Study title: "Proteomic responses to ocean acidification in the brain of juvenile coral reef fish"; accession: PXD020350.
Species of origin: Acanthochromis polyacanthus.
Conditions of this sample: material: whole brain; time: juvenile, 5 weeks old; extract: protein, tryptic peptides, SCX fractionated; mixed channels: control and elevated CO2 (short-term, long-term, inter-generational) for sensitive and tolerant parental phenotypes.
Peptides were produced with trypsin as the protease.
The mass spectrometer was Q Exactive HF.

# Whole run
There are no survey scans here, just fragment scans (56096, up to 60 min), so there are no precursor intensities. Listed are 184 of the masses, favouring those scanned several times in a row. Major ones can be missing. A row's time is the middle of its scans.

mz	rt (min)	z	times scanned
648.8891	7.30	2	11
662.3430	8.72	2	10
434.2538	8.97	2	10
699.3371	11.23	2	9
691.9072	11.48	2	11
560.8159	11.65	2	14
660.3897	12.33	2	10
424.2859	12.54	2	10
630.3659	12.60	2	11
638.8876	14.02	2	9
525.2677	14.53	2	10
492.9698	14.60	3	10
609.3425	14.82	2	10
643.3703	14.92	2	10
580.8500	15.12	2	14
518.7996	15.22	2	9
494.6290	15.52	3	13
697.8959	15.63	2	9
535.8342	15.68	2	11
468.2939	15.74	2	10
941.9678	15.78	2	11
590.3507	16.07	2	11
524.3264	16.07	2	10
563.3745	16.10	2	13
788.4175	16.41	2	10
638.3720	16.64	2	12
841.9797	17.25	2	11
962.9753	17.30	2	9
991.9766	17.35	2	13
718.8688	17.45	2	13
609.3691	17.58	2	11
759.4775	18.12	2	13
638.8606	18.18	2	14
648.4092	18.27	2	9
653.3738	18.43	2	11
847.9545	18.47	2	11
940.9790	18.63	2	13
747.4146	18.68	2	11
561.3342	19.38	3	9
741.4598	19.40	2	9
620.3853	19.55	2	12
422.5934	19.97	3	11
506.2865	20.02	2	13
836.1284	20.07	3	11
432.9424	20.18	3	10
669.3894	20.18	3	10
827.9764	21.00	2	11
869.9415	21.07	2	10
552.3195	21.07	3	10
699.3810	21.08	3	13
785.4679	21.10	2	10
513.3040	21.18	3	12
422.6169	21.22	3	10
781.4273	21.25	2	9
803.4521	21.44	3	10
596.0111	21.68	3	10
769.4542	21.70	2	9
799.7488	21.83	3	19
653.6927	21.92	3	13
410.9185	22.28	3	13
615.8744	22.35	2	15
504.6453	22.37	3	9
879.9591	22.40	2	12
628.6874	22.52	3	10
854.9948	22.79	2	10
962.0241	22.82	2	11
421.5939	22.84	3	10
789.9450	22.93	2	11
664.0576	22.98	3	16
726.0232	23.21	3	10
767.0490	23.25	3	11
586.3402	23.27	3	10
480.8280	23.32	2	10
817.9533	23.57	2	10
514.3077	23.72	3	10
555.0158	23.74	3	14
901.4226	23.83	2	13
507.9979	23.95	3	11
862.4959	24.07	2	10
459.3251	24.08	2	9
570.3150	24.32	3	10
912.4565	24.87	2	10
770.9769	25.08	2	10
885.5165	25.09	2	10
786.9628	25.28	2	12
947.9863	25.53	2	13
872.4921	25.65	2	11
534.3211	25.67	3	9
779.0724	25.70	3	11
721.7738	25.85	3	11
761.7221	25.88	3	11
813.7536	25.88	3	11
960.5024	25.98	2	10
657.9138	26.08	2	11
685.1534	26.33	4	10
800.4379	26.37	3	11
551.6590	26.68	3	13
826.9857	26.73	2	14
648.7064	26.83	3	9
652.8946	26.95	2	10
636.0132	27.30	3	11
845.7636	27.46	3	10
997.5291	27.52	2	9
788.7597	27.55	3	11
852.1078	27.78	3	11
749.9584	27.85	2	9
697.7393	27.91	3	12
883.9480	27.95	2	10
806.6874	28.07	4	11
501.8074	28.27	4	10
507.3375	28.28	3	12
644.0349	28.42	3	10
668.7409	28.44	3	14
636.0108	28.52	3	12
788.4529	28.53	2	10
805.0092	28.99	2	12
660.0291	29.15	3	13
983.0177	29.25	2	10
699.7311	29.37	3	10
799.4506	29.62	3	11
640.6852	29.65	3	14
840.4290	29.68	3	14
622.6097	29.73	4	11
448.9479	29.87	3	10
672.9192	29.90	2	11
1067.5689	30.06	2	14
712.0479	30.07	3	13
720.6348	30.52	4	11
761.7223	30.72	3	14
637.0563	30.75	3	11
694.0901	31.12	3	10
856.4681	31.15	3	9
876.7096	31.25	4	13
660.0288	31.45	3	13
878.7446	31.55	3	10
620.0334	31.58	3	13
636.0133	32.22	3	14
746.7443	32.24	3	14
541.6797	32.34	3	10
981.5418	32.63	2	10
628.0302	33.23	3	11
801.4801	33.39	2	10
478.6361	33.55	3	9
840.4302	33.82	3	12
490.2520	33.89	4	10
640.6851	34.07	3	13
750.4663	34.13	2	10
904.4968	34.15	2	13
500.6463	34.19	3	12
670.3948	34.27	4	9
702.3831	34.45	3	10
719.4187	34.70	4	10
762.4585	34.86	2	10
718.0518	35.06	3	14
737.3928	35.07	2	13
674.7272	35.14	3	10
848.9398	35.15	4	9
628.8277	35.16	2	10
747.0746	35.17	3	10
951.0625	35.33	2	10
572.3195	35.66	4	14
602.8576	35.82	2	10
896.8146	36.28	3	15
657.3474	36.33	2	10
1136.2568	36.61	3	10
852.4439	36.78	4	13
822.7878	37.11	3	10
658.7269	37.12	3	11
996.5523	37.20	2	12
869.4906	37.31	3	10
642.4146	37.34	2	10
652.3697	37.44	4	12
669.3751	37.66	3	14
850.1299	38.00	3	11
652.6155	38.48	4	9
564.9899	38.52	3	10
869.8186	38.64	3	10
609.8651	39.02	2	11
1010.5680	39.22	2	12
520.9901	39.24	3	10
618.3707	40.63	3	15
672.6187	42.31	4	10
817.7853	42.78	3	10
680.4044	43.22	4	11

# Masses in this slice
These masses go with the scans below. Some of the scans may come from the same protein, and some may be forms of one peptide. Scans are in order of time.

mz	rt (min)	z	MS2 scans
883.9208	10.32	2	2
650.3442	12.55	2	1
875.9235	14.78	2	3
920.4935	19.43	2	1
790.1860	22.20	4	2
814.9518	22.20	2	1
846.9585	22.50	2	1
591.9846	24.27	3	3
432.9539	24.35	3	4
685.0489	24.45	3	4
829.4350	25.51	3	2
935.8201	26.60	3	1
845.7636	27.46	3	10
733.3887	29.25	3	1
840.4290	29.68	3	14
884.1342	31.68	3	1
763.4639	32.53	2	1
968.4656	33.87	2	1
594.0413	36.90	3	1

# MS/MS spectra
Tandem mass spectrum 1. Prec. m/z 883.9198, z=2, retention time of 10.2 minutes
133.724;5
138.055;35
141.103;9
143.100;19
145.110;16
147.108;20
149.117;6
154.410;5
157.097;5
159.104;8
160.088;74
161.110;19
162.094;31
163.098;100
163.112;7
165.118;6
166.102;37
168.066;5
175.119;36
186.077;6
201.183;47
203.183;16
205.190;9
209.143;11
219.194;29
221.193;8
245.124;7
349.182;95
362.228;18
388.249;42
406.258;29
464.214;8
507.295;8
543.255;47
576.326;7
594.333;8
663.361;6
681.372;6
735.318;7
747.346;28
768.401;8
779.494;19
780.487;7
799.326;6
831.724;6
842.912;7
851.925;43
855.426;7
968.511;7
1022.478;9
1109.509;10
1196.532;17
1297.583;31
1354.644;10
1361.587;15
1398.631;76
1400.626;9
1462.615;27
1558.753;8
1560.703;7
Possible peptides:
1) (+304.21)-TTSSSSITSM(+15.99)DSSR [99%]
Interpreted peaks: y(3) = 349.182, p-CH4SO++ = 851.925, y(1) = 175.119, y(13)-CH4SO = 1297.583, b(1) = 406.258, y(12)-CH4SO = 1196.532, y(13) = 1361.587, y(11)-CH4SO = 1109.509, b(11)-H2O = 1400.626, y(10)-CH4SO = 1022.478, b(3) = 594.333, y(4) = 464.214, b(5) = 768.401, b(3)-H2O = 576.326, b(7) = 968.511, b(6) = 855.426, y(2)-NH3 = 245.124, b(4)-H2O = 663.361, y(7) = 799.326, b(4) = 681.372

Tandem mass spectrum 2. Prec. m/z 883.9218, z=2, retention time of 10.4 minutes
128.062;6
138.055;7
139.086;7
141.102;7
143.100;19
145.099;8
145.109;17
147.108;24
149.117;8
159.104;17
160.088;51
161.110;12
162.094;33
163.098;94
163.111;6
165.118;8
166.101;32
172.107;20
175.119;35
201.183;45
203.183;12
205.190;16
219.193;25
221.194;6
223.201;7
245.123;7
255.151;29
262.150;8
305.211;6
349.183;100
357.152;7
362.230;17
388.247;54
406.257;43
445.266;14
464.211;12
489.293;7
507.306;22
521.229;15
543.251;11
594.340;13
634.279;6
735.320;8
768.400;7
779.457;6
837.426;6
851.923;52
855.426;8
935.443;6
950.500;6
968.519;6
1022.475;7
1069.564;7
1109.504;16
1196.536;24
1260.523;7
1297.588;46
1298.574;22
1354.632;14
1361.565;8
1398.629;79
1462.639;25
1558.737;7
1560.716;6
The same precursor as scan 1 and at about the same time. The peaks in common include that scan's b(3), b(5), b(6), b(7), y(1), y(3), y(4) and y(13).
Possible peptides:
1) (+304.21)-TTSSSSITSM(+15.99)DSSR [99%]
Interpreted peaks: y(3) = 349.183, p-CH4SO++ = 851.923, y(13)-CH4SO = 1297.588, b(1) = 406.257, y(1) = 175.119, y(12)-CH4SO = 1196.536, b(2) = 507.306, y(11)-CH4SO = 1109.504, b(3) = 594.340, y(4) = 464.211, y(13) = 1361.565, y(2) = 262.150, b(6) = 855.426, y(7)-CH4SO = 735.320, y(2)-NH3 = 245.123, b(2)-H2O = 489.293, y(10)-CH4SO = 1022.475, b(8) = 1069.564, b(5) = 768.400, y(12) = 1260.523, y(6)-CH4SO = 634.279, y(9)-CH4SO = 935.443, b(7) = 968.519, b(7)-H2O = 950.500, cleaved tag = 305.211, b(6)-H2O = 837.426

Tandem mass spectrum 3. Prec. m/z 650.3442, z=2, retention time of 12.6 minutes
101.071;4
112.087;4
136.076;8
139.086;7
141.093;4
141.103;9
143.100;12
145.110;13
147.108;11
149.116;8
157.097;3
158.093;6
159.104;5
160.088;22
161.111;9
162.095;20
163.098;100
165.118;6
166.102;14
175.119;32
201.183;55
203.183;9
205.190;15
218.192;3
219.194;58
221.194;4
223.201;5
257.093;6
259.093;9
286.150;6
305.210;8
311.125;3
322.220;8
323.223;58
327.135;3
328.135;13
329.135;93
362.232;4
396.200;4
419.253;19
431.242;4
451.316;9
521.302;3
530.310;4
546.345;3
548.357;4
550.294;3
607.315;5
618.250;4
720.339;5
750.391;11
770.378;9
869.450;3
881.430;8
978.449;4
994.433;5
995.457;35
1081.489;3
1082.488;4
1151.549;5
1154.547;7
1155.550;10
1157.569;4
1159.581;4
Possible peptides:
1) (+304.21)-NMGYVQQR [90%]
Interpreted peaks: y(1) = 175.119, b(1) = 419.253, y(6) = 750.391, b(4) = 770.378, y(7) = 881.430, immonium Y = 136.076, y(1)-NH3 = 158.093, y(2)-NH3 = 286.150, b(3) = 607.315, immonium R-NH3 = 112.087, y(4) = 530.310, y(3) = 431.242, immonium Q = 101.071, b(5) = 869.450, b(2) = 550.294

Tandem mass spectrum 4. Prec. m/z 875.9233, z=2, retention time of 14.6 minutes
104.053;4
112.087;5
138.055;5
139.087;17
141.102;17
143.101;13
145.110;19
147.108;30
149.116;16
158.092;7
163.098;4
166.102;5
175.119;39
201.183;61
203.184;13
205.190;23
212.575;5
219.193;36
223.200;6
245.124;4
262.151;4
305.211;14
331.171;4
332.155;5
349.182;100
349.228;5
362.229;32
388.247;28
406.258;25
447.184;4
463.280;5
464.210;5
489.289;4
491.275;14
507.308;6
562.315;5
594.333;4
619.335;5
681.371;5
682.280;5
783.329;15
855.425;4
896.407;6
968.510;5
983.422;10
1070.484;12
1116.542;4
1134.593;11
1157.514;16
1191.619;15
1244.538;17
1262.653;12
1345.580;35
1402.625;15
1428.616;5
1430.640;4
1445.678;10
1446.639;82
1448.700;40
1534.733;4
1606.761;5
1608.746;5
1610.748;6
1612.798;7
Against scan 1, this peptide measures about 15.99 Da lighter. Shared peaks include that scan's b(1), b(3), b(4), b(6), b(7), y(1), y(3) and y(4). Shifted by that mass: that scan's y(7) to 783.329, y(13) to 1345.580.
Possible peptides:
1) (+304.21)-TTSSSSITSMDSSR [99%]
Interpreted peaks: y(3) = 349.182, y(1) = 175.119, y(13) = 1345.580, b(1) = 406.258, y(12) = 1244.538, y(11) = 1157.514, y(7) = 783.329, cleaved tag = 305.211, y(10) = 1070.484, y(1)-NH3 = 158.092, b(2) = 507.308, y(8) = 896.407, immonium R-NH3 = 112.087, y(6) = 682.280, b(7) = 968.510, y(4) = 464.210, y(3)-NH3 = 332.155, b(4) = 681.371, y(3)-H2O = 331.171, y(4)-NH3 = 447.184, immonium M = 104.053, b(2)-H2O = 489.289, y(2)-NH3 = 245.124, b(3) = 594.333, y(2) = 262.151, b(6) = 855.425

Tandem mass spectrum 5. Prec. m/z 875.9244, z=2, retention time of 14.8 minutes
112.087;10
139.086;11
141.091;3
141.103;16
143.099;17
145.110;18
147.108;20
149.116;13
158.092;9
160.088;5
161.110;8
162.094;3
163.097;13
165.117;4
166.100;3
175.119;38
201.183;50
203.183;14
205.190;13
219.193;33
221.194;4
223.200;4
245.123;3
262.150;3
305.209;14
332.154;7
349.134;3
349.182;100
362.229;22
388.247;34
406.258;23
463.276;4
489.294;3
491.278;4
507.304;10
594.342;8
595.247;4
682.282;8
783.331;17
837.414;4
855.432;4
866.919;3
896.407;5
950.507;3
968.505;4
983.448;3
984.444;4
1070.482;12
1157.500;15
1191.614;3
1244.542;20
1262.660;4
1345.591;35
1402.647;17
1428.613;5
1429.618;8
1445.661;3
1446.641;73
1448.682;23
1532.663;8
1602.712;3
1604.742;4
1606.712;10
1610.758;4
The same precursor as scan 4 and at about the same time. Shared peaks include scan 4's y(3), y(6), y(7), y(8), y(10), y(11), y(12) and y(13).
Possible peptides:
1) (+304.21)-TTSSSSITSMDSSR [99%]
Interpreted peaks: y(3) = 349.182, y(1) = 175.119, y(13) = 1345.591, b(1) = 406.258, y(12) = 1244.542, b(11) = 1402.647, y(7) = 783.331, y(11) = 1157.500, cleaved tag = 305.209, y(10) = 1070.482, immonium R-NH3 = 112.087, b(2) = 507.304, y(1)-NH3 = 158.092, y(6) = 682.282, b(3) = 594.342, y(3)-NH3 = 332.154, y(8) = 896.407, b(7) = 968.505, b(6) = 855.432, b(6)-H2O = 837.414, y(5) = 595.247, b(7)-H2O = 950.507, SSSS internal = 349.134, y(2) = 262.150, y(2)-NH3 = 245.123, b(2)-H2O = 489.294, y(9) = 983.448, p-H2O++ = 866.919

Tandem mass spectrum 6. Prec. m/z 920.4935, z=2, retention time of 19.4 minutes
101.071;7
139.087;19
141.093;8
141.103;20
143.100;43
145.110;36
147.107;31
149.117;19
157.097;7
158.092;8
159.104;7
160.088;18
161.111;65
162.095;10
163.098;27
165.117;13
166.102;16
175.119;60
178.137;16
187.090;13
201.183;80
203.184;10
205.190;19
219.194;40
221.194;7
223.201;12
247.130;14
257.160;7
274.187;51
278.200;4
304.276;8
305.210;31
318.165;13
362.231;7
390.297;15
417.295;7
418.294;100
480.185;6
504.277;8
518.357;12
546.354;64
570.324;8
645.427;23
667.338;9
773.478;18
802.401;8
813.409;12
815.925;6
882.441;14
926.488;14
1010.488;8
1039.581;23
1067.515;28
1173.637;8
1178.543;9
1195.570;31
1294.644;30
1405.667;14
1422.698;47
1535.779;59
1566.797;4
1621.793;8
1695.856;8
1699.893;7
Possible peptides:
1) (+304.21)-LQVQGQSQYTEVR [99%]
Interpreted peaks: b(1) = 418.294, b(2) = 546.354, y(1) = 175.119, y(2) = 274.187, y(12) = 1422.698, y(10) = 1195.570, cleaved tag = 305.210, y(11) = 1294.644, y(9) = 1067.515, b(3) = 645.427, b(4) = 773.478, a(1) = 390.297, y(12)-NH3 = 1405.667, y(7) = 882.441, a(2) = 518.357, y(5) = 667.338, y(10)-NH3 = 1178.543, y(1)-NH3 = 158.092, y(4) = 504.277, b(8) = 1173.637, y(8) = 1010.488, immonium Q = 101.071, y(2)-NH3 = 257.160, b(11) = 1566.797

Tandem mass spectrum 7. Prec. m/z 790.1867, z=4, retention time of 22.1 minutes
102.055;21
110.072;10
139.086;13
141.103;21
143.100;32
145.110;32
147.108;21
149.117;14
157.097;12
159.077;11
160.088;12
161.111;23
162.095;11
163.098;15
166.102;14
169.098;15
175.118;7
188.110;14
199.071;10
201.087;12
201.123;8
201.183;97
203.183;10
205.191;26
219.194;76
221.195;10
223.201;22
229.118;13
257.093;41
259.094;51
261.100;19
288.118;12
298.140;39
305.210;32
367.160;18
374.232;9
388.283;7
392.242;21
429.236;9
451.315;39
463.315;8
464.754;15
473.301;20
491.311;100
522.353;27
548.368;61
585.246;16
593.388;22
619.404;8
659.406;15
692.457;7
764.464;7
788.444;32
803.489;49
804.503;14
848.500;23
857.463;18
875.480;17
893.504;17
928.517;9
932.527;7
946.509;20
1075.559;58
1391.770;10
Possible peptides:
1) (+304.21)-SVPAESAEVESAPSFK(+304.21)EPSAPK(+304.21) selected as M+1 [99%]
Interpreted peaks: b(2) = 491.311, y(2) = 548.368, b(8) = 1075.559, y(5) = 803.489, y(1) = 451.315, PAE internal = 298.140, cleaved tag = 305.210, b(5) = 788.444, y(10)++ = 848.500, immonium E = 102.055, b(1) = 392.242, b(7) = 946.509, b(2)-H2O = 473.301, b(6)-H2O = 857.463, b(6) = 875.480, PSFK(+304.21)E internal = 893.504, PAESAE internal = 585.246, b(4) = 659.406, AES internal = 288.118, b(7)-H2O = 928.517, y(3) = 619.404, a(2) = 463.315, y(6) = 932.527

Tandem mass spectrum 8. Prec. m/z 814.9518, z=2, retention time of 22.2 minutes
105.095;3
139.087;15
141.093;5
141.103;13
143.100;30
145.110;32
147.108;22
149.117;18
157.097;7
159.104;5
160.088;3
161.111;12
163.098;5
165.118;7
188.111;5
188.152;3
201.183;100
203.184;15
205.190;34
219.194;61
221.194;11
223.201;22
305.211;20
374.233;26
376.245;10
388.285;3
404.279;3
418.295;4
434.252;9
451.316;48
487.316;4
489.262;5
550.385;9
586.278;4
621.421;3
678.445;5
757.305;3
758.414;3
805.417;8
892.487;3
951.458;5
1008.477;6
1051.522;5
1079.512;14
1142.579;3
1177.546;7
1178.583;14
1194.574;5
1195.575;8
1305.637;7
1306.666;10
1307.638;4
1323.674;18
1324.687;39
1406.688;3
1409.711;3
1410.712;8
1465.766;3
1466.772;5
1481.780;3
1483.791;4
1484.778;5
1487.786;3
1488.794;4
Possible peptides: no reliable match

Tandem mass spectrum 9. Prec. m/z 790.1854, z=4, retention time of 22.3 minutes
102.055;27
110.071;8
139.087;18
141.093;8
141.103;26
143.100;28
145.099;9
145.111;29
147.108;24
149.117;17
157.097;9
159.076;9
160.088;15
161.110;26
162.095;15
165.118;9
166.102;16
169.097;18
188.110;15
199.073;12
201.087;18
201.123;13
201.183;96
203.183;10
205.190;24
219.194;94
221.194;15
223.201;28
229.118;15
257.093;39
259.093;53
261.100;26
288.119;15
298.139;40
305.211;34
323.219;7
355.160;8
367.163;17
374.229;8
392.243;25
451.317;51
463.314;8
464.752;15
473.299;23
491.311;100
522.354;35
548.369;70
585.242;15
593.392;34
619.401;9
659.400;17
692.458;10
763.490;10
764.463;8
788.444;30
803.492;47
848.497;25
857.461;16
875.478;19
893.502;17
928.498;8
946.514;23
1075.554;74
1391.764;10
Possible peptides:
1) (+304.21)-SVPAESAEVESAPSFK(+304.21)EPSAPK(+304.21) selected as M+1 [99%]
Interpreted peaks: b(2) = 491.311, b(8) = 1075.554, y(2) = 548.369, y(1) = 451.317, y(5) = 803.492, PAE internal = 298.139, cleaved tag = 305.211, b(5) = 788.444, immonium E = 102.055, y(10)++ = 848.497, b(1) = 392.243, b(7) = 946.514, b(2)-H2O = 473.299, b(6) = 875.478, PSFK(+304.21)E internal = 893.502, b(4) = 659.400, b(6)-H2O = 857.461, AES internal = 288.119, y(3) = 619.401, a(2) = 463.314, b(7)-H2O = 928.498, PSFK(+304.21) internal = 764.463

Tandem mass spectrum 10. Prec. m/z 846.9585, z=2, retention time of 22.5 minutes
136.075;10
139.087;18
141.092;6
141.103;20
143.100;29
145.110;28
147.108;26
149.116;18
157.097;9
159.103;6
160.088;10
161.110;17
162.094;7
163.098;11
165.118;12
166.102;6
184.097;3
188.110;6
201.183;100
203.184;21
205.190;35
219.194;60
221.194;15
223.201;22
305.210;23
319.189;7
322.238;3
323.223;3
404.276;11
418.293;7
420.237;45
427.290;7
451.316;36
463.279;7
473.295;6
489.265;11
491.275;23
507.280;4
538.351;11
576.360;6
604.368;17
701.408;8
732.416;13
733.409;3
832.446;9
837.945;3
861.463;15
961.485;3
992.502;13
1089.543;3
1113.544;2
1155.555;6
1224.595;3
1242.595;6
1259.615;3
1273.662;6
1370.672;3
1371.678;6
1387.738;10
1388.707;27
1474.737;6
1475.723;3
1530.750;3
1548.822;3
Possible peptides:
1) (+304.21)-DALQEMYSK(+304.21) [99%]
Interpreted peaks: b(1) = 420.237, y(1) = 451.316, b(2) = 491.275, cleaved tag = 305.210, b(3) = 604.368, b(5) = 861.463, b(6) = 992.502, b(4) = 732.416, y(2) = 538.351, immonium Y = 136.075, y(4) = 832.446, y(3) = 701.408, a(2) = 463.279, a(3) = 576.360, y(8) = 1273.662, b(7) = 1155.555, b(8) = 1242.595, y(5) = 961.485, y(6) = 1089.543, b(8)-H2O = 1224.595, p-H2O++ = 837.945

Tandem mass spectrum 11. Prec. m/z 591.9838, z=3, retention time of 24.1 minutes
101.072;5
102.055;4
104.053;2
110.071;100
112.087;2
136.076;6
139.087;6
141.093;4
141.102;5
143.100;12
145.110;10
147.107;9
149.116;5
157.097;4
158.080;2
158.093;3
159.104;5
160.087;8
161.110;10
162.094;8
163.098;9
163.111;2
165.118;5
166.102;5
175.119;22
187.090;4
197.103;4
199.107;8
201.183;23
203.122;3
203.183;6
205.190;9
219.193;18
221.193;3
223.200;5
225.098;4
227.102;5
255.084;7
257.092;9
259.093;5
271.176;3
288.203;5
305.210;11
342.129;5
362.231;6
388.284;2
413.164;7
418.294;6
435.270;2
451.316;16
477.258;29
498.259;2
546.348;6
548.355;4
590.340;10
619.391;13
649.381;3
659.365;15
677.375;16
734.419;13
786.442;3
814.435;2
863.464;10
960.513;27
Possible peptides:
1) (+304.21)-GDISHPEDAIFIR [99%]
Interpreted peaks: immonium H = 110.071, b(2) = 477.258, y(8) = 960.513, y(1) = 175.119, b(4) = 677.375, b(4)-H2O = 659.365, y(5) = 619.391, y(6) = 734.419, cleaved tag = 305.210, y(7) = 863.464, b(3) = 590.340, PE-CO internal = 199.107, PEDA internal = 413.164, b(1) = 362.231, y(2) = 288.203, PED internal = 342.129, PE internal = 227.102, immonium E = 102.055, SH internal = 225.098, y(4) = 548.355, SH-CO internal = 197.103, a(4) = 649.381, a(5) = 786.442, y(2)-NH3 = 271.176, y(1)-NH3 = 158.093, y(3) = 435.270, b(5) = 814.435, immonium R-NH3 = 112.087

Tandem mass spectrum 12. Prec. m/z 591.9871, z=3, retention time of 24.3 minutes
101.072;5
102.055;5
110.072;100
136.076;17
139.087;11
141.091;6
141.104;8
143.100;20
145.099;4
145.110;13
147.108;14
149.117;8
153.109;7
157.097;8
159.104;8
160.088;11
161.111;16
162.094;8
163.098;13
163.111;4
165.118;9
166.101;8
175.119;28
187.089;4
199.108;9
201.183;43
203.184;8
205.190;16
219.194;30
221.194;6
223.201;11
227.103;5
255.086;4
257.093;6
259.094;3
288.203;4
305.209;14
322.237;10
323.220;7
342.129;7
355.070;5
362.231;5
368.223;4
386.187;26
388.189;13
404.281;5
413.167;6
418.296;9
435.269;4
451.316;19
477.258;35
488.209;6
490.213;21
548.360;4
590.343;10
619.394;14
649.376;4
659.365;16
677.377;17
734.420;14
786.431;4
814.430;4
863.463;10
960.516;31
The same precursor as scan 11 and at about the same time. The peaks in common include that scan's y(1), y(2), y(3), y(4), y(5), y(6), y(7) and y(8).
Possible peptides:
1) (+304.21)-GDISHPEDAIFIR [99%]
Interpreted peaks: immonium H = 110.072, b(2) = 477.258, y(8) = 960.516, y(1) = 175.119, b(4) = 677.377, b(4)-H2O = 659.365, y(5) = 619.394, y(6) = 734.420, y(7) = 863.463, b(3) = 590.343, PED internal = 342.129, PEDA internal = 413.167, b(1) = 362.231, immonium E = 102.055, y(4) = 548.360, b(5) = 814.430, y(2) = 288.203, y(3) = 435.269

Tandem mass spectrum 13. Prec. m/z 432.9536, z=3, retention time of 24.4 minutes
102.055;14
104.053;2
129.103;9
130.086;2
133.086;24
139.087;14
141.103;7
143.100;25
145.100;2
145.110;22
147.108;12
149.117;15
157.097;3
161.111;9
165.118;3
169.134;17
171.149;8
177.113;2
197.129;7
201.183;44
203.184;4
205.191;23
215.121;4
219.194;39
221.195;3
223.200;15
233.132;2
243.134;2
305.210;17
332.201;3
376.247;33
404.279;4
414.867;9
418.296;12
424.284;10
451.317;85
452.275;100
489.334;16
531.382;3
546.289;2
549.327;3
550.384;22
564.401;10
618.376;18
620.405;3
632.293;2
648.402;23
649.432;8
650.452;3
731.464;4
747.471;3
Possible peptides: none found

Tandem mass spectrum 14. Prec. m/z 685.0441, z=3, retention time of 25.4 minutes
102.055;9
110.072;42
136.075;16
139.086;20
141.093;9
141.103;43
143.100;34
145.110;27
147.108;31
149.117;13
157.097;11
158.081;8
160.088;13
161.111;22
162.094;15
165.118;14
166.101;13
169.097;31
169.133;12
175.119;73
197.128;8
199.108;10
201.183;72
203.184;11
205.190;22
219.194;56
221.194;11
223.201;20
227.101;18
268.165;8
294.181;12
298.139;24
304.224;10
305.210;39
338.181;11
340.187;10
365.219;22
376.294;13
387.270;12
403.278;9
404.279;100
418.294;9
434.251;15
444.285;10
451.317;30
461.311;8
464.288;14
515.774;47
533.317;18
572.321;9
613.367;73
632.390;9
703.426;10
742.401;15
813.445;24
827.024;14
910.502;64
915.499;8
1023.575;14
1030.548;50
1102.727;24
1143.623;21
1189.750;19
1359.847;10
Possible peptides:
1) (+304.21)-RPLEDDLPAEPELVR [99%]
Interpreted peaks: y(5) = 613.367, y(1) = 175.119, y(8) = 910.502, b(6) = 1030.548, b(6)++ = 515.774, cleaved tag = 305.210, y(7) = 813.445, PAE internal = 298.139, b(7) = 1143.623, y(6) = 742.401, y(9) = 1023.575, y(3) = 387.270, PLE internal = 340.187, immonium E = 102.055, b(7)++ = 572.321, b(1) = 461.311

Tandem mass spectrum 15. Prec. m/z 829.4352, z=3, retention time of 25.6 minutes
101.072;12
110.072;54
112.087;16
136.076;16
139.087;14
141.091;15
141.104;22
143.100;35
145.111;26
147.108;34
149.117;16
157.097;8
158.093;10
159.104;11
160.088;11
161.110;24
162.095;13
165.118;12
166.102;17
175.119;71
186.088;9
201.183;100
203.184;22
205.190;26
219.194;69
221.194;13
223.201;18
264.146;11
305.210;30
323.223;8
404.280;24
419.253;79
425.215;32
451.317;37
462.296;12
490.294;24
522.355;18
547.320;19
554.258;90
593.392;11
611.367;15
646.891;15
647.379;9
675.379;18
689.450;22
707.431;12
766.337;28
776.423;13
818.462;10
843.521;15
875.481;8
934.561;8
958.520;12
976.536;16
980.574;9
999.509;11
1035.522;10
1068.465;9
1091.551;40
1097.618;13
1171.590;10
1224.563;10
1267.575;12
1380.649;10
Possible peptides: unknown
Part of the spectrum fits: (+304.21)-VATLPGHIQAVYVQNAAK(+304.21), charge 3, m/z 830.15; its peaks: y(1) = 451.317, y(2) = 522.355, y(3) = 593.392, b(4) = 689.450, y(4) = 707.431, b(6) = 843.521, y(6) = 934.561

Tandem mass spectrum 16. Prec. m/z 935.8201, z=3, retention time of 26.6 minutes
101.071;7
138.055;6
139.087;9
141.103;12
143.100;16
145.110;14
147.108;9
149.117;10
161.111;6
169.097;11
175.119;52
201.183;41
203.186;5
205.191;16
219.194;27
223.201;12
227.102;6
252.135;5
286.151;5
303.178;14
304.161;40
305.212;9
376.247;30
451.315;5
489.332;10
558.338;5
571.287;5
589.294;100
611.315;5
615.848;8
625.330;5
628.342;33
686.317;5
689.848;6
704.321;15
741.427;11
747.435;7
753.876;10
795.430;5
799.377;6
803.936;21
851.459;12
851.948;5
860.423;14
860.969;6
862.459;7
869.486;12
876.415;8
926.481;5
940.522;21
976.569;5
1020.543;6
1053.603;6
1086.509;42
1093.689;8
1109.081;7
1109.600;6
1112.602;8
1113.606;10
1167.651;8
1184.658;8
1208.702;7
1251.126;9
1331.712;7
Possible peptides:
1) (+304.21)-EREMVATQEQMNLAQLPVEQR selected as M+1 [99%]
Interpreted peaks: y(1) = 175.119, y(5) = 628.342, y(8) = 940.522, y(2) = 303.178, y(7) = 869.486, y(6) = 741.427, b(10)++ = 753.876, cleaved tag = 305.212, b(12)++ = 876.415, y(10) = 1167.651, immonium Q = 101.071, b(6) = 1020.543, y(9) = 1053.603, b(9)++ = 689.848, b(8)++ = 625.330, y(2)-NH3 = 286.151, y(5)-NH3 = 611.315

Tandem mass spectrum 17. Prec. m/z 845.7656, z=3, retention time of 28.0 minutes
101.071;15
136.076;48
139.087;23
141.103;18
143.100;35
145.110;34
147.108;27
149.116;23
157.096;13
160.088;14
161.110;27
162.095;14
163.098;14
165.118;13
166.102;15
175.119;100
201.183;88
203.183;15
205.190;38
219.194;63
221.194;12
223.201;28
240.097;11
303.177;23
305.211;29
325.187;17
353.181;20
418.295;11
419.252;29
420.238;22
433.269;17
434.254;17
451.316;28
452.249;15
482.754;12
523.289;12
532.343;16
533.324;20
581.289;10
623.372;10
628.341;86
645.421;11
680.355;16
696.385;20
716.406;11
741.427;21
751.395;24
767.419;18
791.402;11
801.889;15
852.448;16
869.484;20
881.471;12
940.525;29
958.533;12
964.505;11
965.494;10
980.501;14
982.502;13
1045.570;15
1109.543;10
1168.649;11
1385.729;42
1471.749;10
Possible peptides:
1) (+304.21)-EM(+15.99)VATQEQMNLAQLPVEQR [99%]
Interpreted peaks: y(1) = 175.119, y(5) = 628.341, y(8) = 940.525, cleaved tag = 305.211, b(4) = 751.395, y(2) = 303.177, y(6) = 741.427, y(7) = 869.484, b(1) = 434.254, b(5) = 852.448, b(3) = 680.355, immonium Q = 101.071, b(6) = 980.501, b(7) = 1109.543, b(2) = 581.289
Likely also present: (+304.21)-DLYANTVLSGGTTM(+15.99)YPGIADR, charge 3, m/z 845.76; its peaks: b(2) = 533.324, b(3) = 696.385, b(4) = 767.419, y(7) = 791.402, b(5) = 881.471

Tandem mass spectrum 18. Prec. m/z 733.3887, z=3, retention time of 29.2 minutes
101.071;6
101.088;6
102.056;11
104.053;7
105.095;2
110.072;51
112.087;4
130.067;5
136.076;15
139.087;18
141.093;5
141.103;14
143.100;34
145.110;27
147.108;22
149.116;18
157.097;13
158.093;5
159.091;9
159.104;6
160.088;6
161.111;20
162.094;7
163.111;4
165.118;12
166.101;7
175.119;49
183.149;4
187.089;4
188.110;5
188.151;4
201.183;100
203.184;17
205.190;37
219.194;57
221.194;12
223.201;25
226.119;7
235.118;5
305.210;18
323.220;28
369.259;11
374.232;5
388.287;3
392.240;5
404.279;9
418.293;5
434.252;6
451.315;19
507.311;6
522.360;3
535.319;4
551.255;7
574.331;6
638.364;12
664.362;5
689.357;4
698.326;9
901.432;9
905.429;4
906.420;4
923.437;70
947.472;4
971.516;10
Possible peptides:
1) (+304.21)-K(+304.21)FEFDPQFGFGDR [99%]
Interpreted peaks: y(8) = 923.437, y(1) = 175.119, cleaved tag = 305.210, b(5)++ = 638.364, immonium E = 102.056, b(1)++ = 369.259, y(6) = 698.326, y(5) = 551.255, b(3)++ = 507.311, immonium Q = 101.071, y(1)-NH3 = 158.093, y(8)-H2O = 905.429, immonium R-NH3 = 112.087

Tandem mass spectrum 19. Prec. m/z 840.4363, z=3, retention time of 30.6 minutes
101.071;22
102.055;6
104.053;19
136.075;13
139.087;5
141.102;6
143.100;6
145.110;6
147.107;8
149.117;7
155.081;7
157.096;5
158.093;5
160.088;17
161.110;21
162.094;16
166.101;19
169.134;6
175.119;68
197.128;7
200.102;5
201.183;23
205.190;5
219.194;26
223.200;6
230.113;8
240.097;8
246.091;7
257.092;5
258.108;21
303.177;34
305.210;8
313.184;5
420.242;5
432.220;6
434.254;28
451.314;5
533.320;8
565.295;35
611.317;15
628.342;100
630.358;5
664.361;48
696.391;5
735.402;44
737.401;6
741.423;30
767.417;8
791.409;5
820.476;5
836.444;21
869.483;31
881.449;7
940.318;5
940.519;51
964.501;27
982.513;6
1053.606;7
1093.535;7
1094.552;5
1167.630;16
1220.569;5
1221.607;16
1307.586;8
Relative to scan 17, this peptide measures about 15.99 Da lighter. Shared peaks include that scan's b(1), y(1), y(2), y(5), y(6), y(7) and y(8). Shifted by that mass: scan 17's b(2) to 565.295, b(3) to 664.361, b(4) to 735.402, b(5) to 836.444, b(6) to 964.501.
Possible peptides:
1) (+304.21)-EMVATQEQMNLAQLPVEQR [99%]
Interpreted peaks: y(5) = 628.342, y(1) = 175.119, y(8) = 940.519, b(3) = 664.361, b(4) = 735.402, b(2) = 565.295, y(2) = 303.177, y(7) = 869.483, y(6) = 741.423, b(1) = 434.254, b(6) = 964.501, immonium Q = 101.071, QE internal = 258.108, b(5) = 836.444, immonium M = 104.053, b(8) = 1221.607, y(5)-NH3 = 611.317, cleaved tag = 305.210, TQ internal = 230.113, QE-H2O internal = 240.097, y(9) = 1053.606, MN internal = 246.091, b(7) = 1093.535, PV internal = 197.128, y(3) = 432.220, PV-CO internal = 169.134, immonium E = 102.055, AQ internal = 200.102, y(1)-NH3 = 158.093, LAQ internal = 313.184

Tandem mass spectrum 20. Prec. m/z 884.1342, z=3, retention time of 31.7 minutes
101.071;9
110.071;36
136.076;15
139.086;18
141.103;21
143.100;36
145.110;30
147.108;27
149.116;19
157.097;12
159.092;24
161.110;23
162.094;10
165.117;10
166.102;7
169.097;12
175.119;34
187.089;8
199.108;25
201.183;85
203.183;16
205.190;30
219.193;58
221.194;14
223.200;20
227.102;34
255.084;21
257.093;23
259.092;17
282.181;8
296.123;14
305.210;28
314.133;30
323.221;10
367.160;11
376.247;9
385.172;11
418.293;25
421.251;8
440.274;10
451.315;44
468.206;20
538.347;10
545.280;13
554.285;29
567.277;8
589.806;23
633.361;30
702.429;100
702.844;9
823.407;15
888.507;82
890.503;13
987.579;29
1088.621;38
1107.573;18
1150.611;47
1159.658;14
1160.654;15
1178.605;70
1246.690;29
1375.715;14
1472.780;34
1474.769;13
Possible peptides:
1) (+304.21)-RGDGTGTTGAPESATVWPALVFR [99%]
Interpreted peaks: y(6) = 702.429, y(7) = 888.507, b(10) = 1178.605, a(10) = 1150.611, y(9) = 1088.621, y(1) = 175.119, y(13) = 1472.780, b(3) = 633.361, PES internal = 314.133, b(9)++ = 554.285, y(8) = 987.579, y(11) = 1246.690, cleaved tag = 305.210, immonium W = 159.092, b(10)++ = 589.806, b(9) = 1107.573, y(10) isotope = 1160.654, b(15)-H2O++ = 823.407, y(10) = 1159.658, PES-H2O internal = 296.123, b(9)-H2O++ = 545.280, APES internal = 385.172, y(3) = 421.251, PAL internal = 282.181

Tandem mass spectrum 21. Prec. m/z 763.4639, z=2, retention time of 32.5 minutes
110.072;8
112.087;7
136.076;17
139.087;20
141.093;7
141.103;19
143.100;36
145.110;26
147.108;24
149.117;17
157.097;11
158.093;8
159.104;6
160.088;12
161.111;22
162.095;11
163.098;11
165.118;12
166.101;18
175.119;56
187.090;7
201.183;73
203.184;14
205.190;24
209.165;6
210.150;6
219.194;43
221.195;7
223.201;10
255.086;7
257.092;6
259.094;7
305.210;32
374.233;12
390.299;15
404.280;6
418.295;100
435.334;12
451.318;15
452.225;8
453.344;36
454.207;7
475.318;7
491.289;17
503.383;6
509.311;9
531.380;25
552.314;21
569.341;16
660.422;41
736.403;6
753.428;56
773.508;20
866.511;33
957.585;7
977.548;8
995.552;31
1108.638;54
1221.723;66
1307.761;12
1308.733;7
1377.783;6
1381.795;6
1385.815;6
Possible peptides:
1) (+304.21)-LIELPSPPLSR [99%]
Interpreted peaks: b(1) = 418.295, y(7) = 753.428, y(1) = 175.119, y(10) = 1108.638, b(3) = 660.422, y(8) = 866.511, cleaved tag = 305.210, y(9) = 995.552, b(2) = 531.380, y(5)-NH3 = 552.314, b(4) = 773.508, y(5) = 569.341, a(1) = 390.299, y(1)-NH3 = 158.093, y(9)-H2O = 977.548, immonium R-NH3 = 112.087, b(6) = 957.585, y(7)-NH3 = 736.403, a(2) = 503.383

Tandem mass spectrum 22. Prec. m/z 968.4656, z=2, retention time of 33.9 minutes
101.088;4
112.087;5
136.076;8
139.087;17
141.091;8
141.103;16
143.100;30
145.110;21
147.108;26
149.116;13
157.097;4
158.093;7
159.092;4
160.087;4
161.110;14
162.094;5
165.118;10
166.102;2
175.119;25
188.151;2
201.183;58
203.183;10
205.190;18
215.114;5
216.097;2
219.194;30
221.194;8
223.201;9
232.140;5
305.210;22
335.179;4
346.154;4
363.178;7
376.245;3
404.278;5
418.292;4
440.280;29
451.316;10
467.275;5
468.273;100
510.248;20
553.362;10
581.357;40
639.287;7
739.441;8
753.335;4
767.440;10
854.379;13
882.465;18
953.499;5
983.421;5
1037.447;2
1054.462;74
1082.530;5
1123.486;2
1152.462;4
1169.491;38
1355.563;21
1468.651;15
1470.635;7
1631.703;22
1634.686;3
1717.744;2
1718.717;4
Possible peptides: no confident match

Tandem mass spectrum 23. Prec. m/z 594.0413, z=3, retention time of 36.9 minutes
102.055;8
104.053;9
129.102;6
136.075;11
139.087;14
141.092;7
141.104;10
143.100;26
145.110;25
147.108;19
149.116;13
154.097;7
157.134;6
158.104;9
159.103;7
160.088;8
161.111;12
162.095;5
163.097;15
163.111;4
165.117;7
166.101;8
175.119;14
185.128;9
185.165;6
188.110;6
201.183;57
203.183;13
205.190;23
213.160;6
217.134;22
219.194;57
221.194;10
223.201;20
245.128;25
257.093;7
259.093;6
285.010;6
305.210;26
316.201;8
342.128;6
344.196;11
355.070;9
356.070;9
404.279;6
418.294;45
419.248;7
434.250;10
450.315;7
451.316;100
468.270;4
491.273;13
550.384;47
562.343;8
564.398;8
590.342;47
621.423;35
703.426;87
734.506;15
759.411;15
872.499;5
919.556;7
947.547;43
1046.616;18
Possible peptides:
1) (+304.21)-EGVLPFVLAVK(+304.21) [99%]
Interpreted peaks: y(1) = 451.316, b(4) = 703.426, y(2) = 550.384, b(3) = 590.342, b(6) = 947.547, y(3) = 621.423, cleaved tag = 305.210, b(7) = 1046.616, y(4) = 734.506, b(2) = 491.273, PFV internal = 344.196, b(1) = 434.250, immonium E = 102.055, a(3) = 562.343, a(6) = 919.556

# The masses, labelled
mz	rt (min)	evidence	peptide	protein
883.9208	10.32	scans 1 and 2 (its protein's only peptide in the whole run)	(+304.21)-TTSSSSITSM(+15.99)DSSR	Ndrg family member 3a (A0A3Q1F349) (rests on one peptide)
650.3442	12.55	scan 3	(+304.21)-NMGYVQQR	Mitotic checkpoint protein BUB3 (A0A3Q1FJQ6)
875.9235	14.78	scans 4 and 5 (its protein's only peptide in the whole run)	(+304.21)-TTSSSSITSMDSSR	Ndrg family member 3a (A0A3Q1F349) (rests on one peptide)
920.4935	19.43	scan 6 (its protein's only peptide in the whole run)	(+304.21)-LQVQGQSQYTEVR	Solute carrier family 25 member 14 (A0A3Q1FC23) (rests on one peptide)
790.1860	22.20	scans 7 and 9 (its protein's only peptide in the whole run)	(+304.21)-SVPAESAEVESAPSFK(+304.21)EPSAPK(+304.21) selected as M+1	MICOS complex subunit (A0A3Q1ERA3) (rests on one peptide)
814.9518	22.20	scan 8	unlabelled	-
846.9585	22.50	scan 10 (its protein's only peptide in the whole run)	(+304.21)-DALQEMYSK(+304.21)	1-acylglycerol-3-phosphate O-acyltransferase 3 (A0A3Q1G957) (rests on one peptide)
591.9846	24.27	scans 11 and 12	(+304.21)-GDISHPEDAIFIR	Mitotic checkpoint protein BUB3 (A0A3Q1FJQ6)
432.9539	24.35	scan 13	unlabelled	-
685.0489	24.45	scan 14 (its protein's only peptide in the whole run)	(+304.21)-RPLEDDLPAEPELVR	Hydroxymethylglutaryl-CoA synthase (A0A3Q1GFW6) (rests on one peptide)
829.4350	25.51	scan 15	unlabelled	-
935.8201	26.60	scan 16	(+304.21)-EREMVATQEQMNLAQLPVEQR selected as M+1	NADH dehydrogenase [ubiquinone] 1 beta subcomplex subunit 7 (A0A3Q1EVD5)
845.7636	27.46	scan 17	(+304.21)-EM(+15.99)VATQEQMNLAQLPVEQR	NADH dehydrogenase [ubiquinone] 1 beta subcomplex subunit 7 (A0A3Q1EVD5)
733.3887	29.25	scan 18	(+304.21)-K(+304.21)FEFDPQFGFGDR	NADH dehydrogenase [ubiquinone] 1 beta subcomplex subunit 7 (A0A3Q1EVD5)
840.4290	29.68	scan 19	(+304.21)-EMVATQEQMNLAQLPVEQR	NADH dehydrogenase [ubiquinone] 1 beta subcomplex subunit 7 (A0A3Q1EVD5)
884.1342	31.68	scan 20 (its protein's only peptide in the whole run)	(+304.21)-RGDGTGTTGAPESATVWPALVFR	Lysine-specific demethylase (A0A3Q1FIS1) (rests on one peptide)
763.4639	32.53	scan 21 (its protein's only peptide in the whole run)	(+304.21)-LIELPSPPLSR	Choline/ethanolaminephosphotransferase 1 (A0A3Q1FXK3) (rests on one peptide)
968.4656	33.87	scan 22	unlabelled	-
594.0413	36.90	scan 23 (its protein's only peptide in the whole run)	(+304.21)-EGVLPFVLAVK(+304.21)	MICOS complex subunit (A0A3Q1ERA3) (rests on one peptide)

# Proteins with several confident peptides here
- Scans 3, 11 and 12: 2 peptides of Mitotic checkpoint protein BUB3 (A0A3Q1FJQ6). These scans cover residues 166-173 and 302-314 of its 326 residues.
- Scans 7, 9 and 23: 2 peptides of MICOS complex subunit (A0A3Q1ERA3). These scans cover residues 63-73 and 316-337 of its 407 residues.
- Scans 16, 17, 18 and 19: 3 peptides of NADH dehydrogenase [ubiquinone] 1 beta subcomplex subunit 7 (A0A3Q1EVD5). These scans cover residues 22-34 and 36-56 of its 122 residues.